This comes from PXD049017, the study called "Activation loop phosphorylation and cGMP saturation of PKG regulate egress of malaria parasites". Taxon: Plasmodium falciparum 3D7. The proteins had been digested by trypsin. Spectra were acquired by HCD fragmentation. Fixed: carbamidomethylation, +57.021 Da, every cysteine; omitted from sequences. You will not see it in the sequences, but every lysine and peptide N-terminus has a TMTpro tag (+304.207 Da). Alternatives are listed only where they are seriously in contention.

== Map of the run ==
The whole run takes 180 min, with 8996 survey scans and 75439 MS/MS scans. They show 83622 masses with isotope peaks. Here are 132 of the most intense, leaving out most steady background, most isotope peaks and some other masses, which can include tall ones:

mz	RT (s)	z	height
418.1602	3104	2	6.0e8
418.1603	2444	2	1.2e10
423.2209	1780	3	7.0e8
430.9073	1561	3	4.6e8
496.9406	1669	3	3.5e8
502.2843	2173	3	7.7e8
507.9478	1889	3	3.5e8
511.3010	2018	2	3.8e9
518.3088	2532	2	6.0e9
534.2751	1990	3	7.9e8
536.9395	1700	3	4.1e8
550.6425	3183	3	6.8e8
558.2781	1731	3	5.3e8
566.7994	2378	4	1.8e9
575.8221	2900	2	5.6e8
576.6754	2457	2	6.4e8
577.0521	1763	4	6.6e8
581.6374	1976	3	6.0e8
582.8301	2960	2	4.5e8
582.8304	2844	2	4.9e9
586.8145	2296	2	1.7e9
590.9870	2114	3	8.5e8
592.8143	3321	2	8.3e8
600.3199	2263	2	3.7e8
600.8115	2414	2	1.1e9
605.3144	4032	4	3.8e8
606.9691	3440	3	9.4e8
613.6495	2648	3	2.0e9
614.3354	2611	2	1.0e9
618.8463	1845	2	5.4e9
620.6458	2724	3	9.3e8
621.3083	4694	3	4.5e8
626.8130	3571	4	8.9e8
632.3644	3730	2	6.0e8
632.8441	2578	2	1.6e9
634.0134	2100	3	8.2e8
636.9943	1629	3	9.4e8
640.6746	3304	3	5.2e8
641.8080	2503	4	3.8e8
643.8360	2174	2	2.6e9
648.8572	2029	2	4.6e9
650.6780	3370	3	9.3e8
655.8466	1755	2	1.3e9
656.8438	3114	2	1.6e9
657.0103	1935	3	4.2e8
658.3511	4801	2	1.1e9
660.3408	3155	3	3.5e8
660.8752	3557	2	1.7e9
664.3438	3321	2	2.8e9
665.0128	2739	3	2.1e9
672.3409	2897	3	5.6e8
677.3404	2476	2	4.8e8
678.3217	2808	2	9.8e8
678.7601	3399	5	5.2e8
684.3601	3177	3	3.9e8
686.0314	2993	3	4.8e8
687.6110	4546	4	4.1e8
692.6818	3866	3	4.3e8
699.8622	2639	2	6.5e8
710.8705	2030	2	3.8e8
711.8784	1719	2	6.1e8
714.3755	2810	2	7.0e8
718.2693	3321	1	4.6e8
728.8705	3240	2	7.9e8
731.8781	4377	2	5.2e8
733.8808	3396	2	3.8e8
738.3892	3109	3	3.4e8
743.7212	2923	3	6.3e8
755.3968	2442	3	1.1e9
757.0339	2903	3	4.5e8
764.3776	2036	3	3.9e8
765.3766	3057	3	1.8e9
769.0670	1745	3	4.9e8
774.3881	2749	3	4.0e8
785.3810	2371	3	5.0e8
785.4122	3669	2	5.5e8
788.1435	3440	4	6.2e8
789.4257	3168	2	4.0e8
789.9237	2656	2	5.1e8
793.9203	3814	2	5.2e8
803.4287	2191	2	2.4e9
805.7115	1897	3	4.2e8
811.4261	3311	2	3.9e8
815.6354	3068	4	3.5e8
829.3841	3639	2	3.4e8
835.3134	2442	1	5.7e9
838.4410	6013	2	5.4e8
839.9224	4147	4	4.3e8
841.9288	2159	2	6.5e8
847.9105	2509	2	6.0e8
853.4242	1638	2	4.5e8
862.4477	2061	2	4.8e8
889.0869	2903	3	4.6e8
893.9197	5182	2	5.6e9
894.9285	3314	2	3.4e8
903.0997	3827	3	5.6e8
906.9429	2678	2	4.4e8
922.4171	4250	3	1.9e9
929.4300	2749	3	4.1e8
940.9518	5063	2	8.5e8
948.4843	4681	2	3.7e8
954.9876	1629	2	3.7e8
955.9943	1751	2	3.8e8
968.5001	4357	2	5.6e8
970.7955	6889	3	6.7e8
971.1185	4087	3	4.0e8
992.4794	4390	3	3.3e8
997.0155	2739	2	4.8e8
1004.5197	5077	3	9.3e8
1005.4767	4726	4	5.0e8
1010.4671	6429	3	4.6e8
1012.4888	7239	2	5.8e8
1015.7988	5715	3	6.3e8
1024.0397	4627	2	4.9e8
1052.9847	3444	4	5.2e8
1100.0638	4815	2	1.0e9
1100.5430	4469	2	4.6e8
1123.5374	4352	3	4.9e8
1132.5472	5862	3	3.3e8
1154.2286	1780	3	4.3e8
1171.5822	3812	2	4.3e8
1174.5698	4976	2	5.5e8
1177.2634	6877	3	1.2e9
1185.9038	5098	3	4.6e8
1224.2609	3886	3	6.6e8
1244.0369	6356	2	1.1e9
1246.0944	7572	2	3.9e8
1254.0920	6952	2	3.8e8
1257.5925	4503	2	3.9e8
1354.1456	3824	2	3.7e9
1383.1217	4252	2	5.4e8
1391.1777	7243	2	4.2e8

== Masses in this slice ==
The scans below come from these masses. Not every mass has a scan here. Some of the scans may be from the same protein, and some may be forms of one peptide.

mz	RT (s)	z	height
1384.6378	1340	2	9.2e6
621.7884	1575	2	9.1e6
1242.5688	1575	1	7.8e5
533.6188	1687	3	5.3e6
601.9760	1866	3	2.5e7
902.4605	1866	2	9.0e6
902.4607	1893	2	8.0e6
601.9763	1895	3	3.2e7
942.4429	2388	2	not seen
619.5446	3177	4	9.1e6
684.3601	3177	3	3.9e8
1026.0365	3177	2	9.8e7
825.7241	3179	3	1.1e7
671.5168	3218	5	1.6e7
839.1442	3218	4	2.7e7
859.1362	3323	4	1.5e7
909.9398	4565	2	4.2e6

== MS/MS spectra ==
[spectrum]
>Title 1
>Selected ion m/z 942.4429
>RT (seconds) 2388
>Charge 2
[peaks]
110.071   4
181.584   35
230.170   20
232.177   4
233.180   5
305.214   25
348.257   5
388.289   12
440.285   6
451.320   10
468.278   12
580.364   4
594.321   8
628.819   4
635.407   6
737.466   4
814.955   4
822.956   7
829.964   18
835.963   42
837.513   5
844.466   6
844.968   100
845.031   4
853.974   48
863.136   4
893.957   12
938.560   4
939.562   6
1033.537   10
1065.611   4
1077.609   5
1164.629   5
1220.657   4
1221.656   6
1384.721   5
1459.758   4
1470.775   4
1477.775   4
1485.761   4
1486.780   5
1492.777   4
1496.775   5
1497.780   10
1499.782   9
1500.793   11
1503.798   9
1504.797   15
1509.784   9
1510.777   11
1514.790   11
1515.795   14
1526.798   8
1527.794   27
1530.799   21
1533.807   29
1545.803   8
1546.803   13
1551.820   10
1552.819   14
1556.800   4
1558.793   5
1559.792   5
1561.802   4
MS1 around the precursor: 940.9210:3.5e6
Ions assigned:
  305.214 cleaved tag
  468.278 b1
  451.320 y1
  594.321 b3-H3PO4
  440.285 a1
  837.513 y4
  580.364 y2
  938.560 y5
Candidate sequences:
* YGS(ph)S(ph)STTREK | weak, 40%
* YGS(ph)SS(ph)TTREK | very weak, 35%
* YGSS(ph)S(ph)TTREK | very weak, 15%
* something unlisted | very weak, 10%

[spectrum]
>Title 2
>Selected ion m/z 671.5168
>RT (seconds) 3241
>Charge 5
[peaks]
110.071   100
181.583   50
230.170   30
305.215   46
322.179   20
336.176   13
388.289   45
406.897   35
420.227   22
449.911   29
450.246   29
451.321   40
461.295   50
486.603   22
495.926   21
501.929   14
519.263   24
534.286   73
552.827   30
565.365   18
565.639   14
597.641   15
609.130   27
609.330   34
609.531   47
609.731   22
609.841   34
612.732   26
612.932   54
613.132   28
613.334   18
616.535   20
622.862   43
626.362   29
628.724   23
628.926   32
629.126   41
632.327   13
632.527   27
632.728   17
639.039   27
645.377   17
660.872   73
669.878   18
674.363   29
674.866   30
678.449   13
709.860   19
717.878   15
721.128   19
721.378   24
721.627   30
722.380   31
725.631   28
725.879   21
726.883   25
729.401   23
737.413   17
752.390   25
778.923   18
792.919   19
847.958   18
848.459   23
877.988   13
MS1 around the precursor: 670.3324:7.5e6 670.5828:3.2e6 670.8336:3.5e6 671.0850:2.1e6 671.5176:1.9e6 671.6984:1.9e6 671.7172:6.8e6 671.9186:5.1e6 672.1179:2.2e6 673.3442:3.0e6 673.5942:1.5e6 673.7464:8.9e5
Ions assigned:
  110.071 immonium H
  534.286 b2
  461.295 y5^2
  305.215 cleaved tag
  451.321 y1
  406.897 b5^3
  609.841 b5^2
  552.827 y7-H3PO4^2
  674.866 b6^2 13C
  674.363 b6^2
  626.362 y8-H3PO4^2
  450.246 b6^3 13C
  449.911 b6^3
  752.390 b8-H3PO4^2
  709.860 y9-H3PO4^2
  565.365 y2
  717.878 b7^2
  678.449 y3
  336.176 b3^2
Candidate sequences:
* NDHKDESS(ph)VHS(ph)FNS(ph)SRLNK | weak, 50%
* NDHKDESS(ph)VHS(ph)FNSS(ph)RLNK | very weak, 35%
* NDHKDES(ph)SVHS(ph)FNS(ph)SRLNK | very weak, 5%

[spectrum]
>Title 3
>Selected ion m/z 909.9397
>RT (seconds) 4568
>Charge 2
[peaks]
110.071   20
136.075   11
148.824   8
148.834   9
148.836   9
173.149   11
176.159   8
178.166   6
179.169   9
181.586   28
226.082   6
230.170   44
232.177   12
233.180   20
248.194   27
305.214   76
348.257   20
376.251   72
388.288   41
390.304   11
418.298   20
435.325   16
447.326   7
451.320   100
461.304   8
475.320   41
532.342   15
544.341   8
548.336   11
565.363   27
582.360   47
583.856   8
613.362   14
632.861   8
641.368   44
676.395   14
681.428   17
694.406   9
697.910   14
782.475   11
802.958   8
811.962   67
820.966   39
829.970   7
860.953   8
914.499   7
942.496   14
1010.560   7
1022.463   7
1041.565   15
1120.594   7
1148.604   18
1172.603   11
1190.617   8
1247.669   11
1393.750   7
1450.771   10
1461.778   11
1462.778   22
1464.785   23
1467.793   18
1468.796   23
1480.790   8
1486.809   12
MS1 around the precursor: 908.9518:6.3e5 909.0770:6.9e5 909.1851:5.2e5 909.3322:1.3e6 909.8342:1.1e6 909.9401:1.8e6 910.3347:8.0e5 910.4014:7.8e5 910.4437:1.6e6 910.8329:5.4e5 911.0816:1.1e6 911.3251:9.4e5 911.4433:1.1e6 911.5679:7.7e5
Ions assigned:
  451.320 y1
  305.214 cleaved tag
  376.251 b1
  582.360 y2
  475.320 b2
  348.257 a1
  681.428 y3
  782.475 y4
  544.341 b3-H3PO4
  860.953 precursor-H3PO4^2
  1010.560 y6
  447.326 a2
Candidate sequences:
* AVS(ph)S(ph)NNTVMK | very strong, 99%

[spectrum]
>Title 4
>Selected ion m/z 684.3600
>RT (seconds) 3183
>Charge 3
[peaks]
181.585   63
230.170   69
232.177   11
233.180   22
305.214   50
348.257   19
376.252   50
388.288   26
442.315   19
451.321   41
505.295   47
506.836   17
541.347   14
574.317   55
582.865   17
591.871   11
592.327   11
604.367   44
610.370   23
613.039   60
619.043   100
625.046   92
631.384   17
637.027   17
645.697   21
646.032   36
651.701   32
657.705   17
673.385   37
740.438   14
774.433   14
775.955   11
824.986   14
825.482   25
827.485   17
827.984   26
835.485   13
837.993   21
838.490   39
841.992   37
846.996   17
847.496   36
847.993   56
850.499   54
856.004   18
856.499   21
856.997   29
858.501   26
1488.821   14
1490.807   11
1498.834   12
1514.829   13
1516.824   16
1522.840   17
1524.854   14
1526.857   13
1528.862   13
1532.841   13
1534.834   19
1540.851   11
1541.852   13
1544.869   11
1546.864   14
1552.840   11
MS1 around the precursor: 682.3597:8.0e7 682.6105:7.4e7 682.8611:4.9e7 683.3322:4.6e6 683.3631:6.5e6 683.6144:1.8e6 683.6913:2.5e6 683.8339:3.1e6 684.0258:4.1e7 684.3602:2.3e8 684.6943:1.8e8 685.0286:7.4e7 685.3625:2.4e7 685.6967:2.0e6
Ions assigned:
  574.317 b3-H3PO4
  305.214 cleaved tag
  376.252 b1
  505.295 b2
  451.321 y1
  673.385 b4-H3PO4
  651.701 precursor-H3PO4^3
  348.257 a1
  442.315 y2^2
  506.836 y3^2
  774.433 b5-H3PO4
  541.347 y4-H3PO4^2
  591.871 y5-H3PO4^2
Candidate sequences:
* AES(ph)VTS(ph)EKK | strong, 85%
* AESVT(ph)S(ph)EKK | very weak, 10%

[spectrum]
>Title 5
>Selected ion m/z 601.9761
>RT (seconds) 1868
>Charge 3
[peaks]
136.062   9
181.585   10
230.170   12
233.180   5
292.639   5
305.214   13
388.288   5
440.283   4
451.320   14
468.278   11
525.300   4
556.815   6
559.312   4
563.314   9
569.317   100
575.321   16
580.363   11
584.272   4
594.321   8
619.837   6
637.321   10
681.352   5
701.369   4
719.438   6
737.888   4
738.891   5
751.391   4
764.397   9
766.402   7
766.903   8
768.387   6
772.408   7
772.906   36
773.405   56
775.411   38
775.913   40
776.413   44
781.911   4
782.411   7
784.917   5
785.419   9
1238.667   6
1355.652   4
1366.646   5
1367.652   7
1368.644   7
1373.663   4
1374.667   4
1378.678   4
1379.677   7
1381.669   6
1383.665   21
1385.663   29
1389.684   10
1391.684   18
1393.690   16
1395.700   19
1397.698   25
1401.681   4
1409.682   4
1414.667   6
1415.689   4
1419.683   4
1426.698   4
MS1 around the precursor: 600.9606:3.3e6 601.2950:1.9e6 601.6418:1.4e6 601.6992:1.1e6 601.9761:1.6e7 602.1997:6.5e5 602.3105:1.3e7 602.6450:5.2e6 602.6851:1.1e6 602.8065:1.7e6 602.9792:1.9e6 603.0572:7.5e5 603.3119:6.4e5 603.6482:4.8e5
Ions assigned:
  569.317 precursor-H3PO4^3
  451.320 y1
  305.214 cleaved tag
  580.363 y2
  468.278 b1
  594.321 b3-H3PO4
  719.438 y3-NH3
  1238.667 y9-H3PO4
  556.815 y7^2
  768.387 b5-H3PO4
  619.837 y9-H3PO4^2
  681.352 b4-H3PO4
  440.283 a1
  525.300 b2
Candidate sequences:
* YGS(ph)SSTTREK | strong, 90%

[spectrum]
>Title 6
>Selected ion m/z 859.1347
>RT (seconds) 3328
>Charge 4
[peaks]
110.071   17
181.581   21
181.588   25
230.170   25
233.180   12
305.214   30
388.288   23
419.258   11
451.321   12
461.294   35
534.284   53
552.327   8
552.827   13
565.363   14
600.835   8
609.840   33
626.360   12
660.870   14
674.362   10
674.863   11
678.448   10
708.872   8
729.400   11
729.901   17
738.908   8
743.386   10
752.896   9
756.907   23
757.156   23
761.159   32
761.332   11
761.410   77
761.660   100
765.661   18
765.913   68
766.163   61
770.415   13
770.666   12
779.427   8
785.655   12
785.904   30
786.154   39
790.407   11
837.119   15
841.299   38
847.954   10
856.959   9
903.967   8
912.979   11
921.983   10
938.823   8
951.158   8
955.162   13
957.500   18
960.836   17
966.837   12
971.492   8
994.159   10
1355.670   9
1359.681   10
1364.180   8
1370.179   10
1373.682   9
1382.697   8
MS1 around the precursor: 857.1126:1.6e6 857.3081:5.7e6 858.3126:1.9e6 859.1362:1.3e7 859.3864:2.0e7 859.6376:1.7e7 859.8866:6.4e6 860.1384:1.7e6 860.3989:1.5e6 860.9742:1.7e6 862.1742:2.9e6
Ions assigned:
  534.284 b2
  461.294 y5^2
  609.840 b5^2
  305.214 cleaved tag
  110.071 immonium H
  565.363 y2
  552.827 y7-H3PO4^2
  451.321 y1
  626.360 y8-H3PO4^2
  674.863 b6^2 13C
  419.258 b1
  678.448 y3
  674.362 b6^2
  708.872 b7-H3PO4^2
  552.327 b4^2
  600.835 b5-H2O^2
Candidate sequences:
* NDHKDES(ph)S(ph)VHS(ph)FNS(ph)SRLNK | weak, 60%
* NDHKDES(ph)S(ph)VHS(ph)FNSS(ph)RLNK | very weak, 35%

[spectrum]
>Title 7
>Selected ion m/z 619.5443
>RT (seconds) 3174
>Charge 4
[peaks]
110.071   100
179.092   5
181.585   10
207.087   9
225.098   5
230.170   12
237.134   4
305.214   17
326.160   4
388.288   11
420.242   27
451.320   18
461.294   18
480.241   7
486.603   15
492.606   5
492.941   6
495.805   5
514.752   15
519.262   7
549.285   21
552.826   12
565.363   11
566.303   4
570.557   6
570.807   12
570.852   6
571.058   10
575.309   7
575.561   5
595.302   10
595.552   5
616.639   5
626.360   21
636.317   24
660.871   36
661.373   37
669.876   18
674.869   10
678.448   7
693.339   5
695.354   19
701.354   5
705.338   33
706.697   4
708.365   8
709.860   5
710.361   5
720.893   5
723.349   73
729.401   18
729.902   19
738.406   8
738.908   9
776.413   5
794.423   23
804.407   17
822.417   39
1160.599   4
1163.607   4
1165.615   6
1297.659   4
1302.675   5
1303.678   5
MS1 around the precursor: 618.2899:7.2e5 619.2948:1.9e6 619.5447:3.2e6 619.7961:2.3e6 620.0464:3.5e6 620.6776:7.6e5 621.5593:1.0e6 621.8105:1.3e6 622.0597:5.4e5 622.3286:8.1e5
Ions assigned:
  110.071 immonium H
  723.349 b4
  822.417 b5
  705.338 b4-H2O
  420.242 b1
  636.317 b3
  794.423 a5
  549.285 b2
  626.360 y8-H3PO4^2
  695.354 a4
  461.294 y5^2
  451.320 y1
  305.214 cleaved tag
  804.407 b5-H2O
  514.752 b7-H3PO4^2
  552.826 y7-H3PO4^2
  565.363 y2
  678.448 y3
  480.241 b6^2
  710.361 y9-H3PO4^2 13C
  495.805 y6-H3PO4^2
  709.860 y9-H3PO4^2
  237.134 internal VH
Candidate sequences:
* DESSVHS(ph)FNS(ph)SRLNK | strong, 90%
* DESSVHS(ph)FNSS(ph)RLNK | very weak, 10%

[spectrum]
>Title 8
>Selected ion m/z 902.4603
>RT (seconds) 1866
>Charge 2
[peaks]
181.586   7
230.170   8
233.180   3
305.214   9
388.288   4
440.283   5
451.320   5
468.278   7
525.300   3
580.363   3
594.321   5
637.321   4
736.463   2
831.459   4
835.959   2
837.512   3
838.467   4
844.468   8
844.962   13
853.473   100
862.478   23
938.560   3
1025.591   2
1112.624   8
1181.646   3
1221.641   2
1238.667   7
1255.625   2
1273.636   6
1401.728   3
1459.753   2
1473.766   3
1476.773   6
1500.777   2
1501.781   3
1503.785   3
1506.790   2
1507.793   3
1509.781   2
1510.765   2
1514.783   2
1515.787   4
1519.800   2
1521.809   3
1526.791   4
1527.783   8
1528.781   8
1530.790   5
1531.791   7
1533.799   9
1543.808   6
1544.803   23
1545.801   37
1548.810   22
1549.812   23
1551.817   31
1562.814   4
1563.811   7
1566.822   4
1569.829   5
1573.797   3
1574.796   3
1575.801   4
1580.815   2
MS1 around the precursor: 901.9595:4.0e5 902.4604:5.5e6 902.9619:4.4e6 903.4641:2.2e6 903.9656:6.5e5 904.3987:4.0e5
Same neutral mass as scan 5, at another charge and at about the same time. Shared peaks include scan 5's b1, b2, y1 and y2.
Ions assigned:
  853.473 precursor-H3PO4^2
  305.214 cleaved tag
  1112.624 y7
  468.278 b1
  1238.667 y9-H3PO4
  594.321 b3-H3PO4
  440.283 a1
  451.320 y1
  837.512 y4
  580.363 y2
  525.300 b2
  938.560 y5
  1181.646 y8-H3PO4
  1025.591 y6
  736.463 y3
  1255.625 b9-H3PO4
Candidate sequences:
* YGS(ph)SSTTREK | very strong, 99%

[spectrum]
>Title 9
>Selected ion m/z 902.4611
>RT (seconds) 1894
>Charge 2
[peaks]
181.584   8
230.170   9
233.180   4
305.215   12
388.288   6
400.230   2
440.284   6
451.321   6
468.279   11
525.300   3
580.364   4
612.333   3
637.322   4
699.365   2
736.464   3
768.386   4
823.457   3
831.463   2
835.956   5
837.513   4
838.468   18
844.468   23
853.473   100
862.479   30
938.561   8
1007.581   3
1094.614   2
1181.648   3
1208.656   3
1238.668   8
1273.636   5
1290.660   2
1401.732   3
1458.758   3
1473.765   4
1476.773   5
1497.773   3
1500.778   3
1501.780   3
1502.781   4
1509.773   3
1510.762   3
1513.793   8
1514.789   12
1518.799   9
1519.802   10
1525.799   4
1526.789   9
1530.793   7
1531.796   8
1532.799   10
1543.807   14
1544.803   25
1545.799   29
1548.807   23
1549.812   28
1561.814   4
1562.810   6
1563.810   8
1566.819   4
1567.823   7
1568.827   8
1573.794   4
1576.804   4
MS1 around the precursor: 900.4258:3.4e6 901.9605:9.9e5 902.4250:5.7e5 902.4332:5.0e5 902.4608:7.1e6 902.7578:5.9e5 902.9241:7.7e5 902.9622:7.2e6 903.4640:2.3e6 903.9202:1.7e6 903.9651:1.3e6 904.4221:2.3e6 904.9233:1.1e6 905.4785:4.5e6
Same neutral mass as scan 5, at another charge and at about the same time. A modification may sit on another residue here, which would move the fragments between the two sites. Recurring here: that scan's b1, b2, y1 and y2.
Ions assigned:
  853.473 precursor-H3PO4^2
  305.215 cleaved tag
  468.279 b1
  1238.668 y9-H3PO4
  938.561 y5
  451.321 y1
  440.284 a1
  837.513 y4
  768.386 b5-H3PO4
  580.364 y2
  612.333 b3
  525.300 b2
  1007.581 y6-H3PO4
  736.464 y3
  1181.648 y8-H3PO4
  699.365 b4
  1094.614 y7-H3PO4
Candidate sequences:
* YGSSS(ph)TTREK | strong, 95%

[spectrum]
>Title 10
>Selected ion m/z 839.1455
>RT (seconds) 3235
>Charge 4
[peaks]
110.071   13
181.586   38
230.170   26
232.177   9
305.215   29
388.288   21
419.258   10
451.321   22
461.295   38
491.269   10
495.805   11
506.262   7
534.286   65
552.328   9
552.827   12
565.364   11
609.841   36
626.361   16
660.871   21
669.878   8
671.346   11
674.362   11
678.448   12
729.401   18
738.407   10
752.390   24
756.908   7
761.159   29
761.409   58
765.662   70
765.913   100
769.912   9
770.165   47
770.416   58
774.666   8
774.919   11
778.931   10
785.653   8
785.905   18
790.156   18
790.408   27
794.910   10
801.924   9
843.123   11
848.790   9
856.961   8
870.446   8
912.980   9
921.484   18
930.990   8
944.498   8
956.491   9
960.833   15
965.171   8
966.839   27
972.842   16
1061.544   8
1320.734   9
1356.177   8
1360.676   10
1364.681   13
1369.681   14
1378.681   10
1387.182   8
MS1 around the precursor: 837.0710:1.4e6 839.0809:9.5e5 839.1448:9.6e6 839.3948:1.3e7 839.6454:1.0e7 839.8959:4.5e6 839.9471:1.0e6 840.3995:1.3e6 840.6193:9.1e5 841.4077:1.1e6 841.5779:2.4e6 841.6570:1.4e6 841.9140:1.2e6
Ions assigned:
  534.286 b2
  461.295 y5^2
  609.841 b5^2
  305.215 cleaved tag
  752.390 b8-H3PO4^2
  451.321 y1
  626.361 y8-H3PO4^2
  110.071 immonium H
  678.448 y3
  552.827 y7-H3PO4^2
  671.346 b3
  674.362 b6^2
  495.805 y6-H3PO4^2
  565.364 y2
  419.258 b1
  801.924 b9-H3PO4^2
  552.328 b4^2
  870.446 b10-H3PO4^2
Candidate sequences:
* NDHKDESS(ph)VHS(ph)FNS(ph)SRLNK | very weak, 30%
* NDHKDESS(ph)VHS(ph)FNSS(ph)RLNK | very weak, 25%
* NDHKDES(ph)SVHS(ph)FNS(ph)SRLNK | very weak, 20%
* NDHKDES(ph)SVHS(ph)FNSS(ph)RLNK | very weak, 15%

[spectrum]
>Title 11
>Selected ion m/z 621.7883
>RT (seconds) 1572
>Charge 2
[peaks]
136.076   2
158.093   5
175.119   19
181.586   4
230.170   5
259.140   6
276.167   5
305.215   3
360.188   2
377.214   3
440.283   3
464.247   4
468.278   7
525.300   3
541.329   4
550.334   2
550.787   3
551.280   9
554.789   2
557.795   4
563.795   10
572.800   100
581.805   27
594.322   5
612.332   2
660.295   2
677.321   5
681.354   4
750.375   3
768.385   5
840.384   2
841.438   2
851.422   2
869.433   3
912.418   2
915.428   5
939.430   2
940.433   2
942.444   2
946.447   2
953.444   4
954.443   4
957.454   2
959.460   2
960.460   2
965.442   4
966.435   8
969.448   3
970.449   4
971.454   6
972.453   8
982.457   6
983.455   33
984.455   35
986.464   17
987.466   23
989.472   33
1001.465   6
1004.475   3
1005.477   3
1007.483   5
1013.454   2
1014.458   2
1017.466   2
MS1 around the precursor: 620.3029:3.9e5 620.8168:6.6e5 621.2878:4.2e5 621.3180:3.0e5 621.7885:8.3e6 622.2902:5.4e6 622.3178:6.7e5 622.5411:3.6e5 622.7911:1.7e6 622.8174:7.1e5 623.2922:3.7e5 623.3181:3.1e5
Against scan 8, the neutral mass is about 561.34 Da lighter. Recurring here: that scan's b1 and b2. Moved by the same mass: scan 8's y3 to 175.119 (y1 here), y4 to 276.167 (y2 here), y5 to 377.214 (y3 here), y6 to 464.247 (y4 here), y7 to 551.280 (y5 here).
Ions assigned:
  572.800 precursor-H3PO4^2
  175.119 y1
  551.280 y5
  468.278 b1
  259.140 y2-NH3
  276.167 y2
  677.321 y7-H3PO4
  158.093 y1-NH3
  768.385 b5-H3PO4
  594.322 b3-H3PO4
  681.354 b4-H3PO4
  464.247 y4
  869.433 b6-H3PO4
  377.214 y3
  440.283 a1
  305.215 cleaved tag
  525.300 b2
  136.076 immonium Y
  360.188 y3-NH3
Candidate sequences:
* YGS(ph)SSTTR | strong, 85%
* YGSS(ph)STTR | very weak, 10%

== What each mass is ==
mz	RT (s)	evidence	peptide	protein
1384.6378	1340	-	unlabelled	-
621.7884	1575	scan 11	YGS(ph)SSTTR (site uncertain)	Polyadenylate-binding protein-interacting protein 1, putative (Q8IIS9)
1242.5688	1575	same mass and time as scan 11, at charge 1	YGS(ph)SSTTR (site uncertain)	Polyadenylate-binding protein-interacting protein 1, putative (Q8IIS9)
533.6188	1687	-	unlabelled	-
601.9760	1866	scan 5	YGS(ph)SSTTREK	Polyadenylate-binding protein-interacting protein 1, putative (Q8IIS9)
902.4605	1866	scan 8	YGS(ph)SSTTREK	Polyadenylate-binding protein-interacting protein 1, putative (Q8IIS9)
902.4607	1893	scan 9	YGSSS(ph)TTREK	Polyadenylate-binding protein-interacting protein 1, putative (Q8IIS9)
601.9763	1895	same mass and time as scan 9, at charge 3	YGSSS(ph)TTREK	Polyadenylate-binding protein-interacting protein 1, putative (Q8IIS9)
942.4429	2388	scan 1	YGS(ph)S(ph)STTREK (site uncertain)	Polyadenylate-binding protein-interacting protein 1, putative (Q8IIS9)
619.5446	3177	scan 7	DESSVHS(ph)FNS(ph)SRLNK (site uncertain)	Polyadenylate-binding protein-interacting protein 1, putative (Q8IIS9)
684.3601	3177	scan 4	AES(ph)VTS(ph)EKK (site uncertain)	Polyadenylate-binding protein-interacting protein 1, putative (Q8IIS9)
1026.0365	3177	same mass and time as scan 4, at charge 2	AES(ph)VTS(ph)EKK (site uncertain)	Polyadenylate-binding protein-interacting protein 1, putative (Q8IIS9)
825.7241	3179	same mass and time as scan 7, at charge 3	DESSVHS(ph)FNS(ph)SRLNK (site uncertain)	Polyadenylate-binding protein-interacting protein 1, putative (Q8IIS9)
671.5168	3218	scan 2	NDHKDESS(ph)VHS(ph)FNS(ph)SRLNK (site uncertain)	Polyadenylate-binding protein-interacting protein 1, putative (Q8IIS9)
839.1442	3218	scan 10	NDHKDESS(ph)VHS(ph)FNS(ph)SRLNK (site uncertain)	Polyadenylate-binding protein-interacting protein 1, putative (Q8IIS9)
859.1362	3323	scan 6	NDHKDES(ph)S(ph)VHS(ph)FNS(ph)SRLNK (site uncertain)	Polyadenylate-binding protein-interacting protein 1, putative (Q8IIS9)
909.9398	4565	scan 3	AVS(ph)S(ph)NNTVMK	Polyadenylate-binding protein-interacting protein 1, putative (Q8IIS9)

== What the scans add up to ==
- Scans 1, 2, 3, 4, 5, 6, 7, 8, 9, 10 and 11: 6 peptides of Polyadenylate-binding protein-interacting protein 1, putative (PF3D7_1107300, Q8IIS9). These scans cover residues 1877-1885, 1931-1950 and 1960-1978 of its 3334 residues.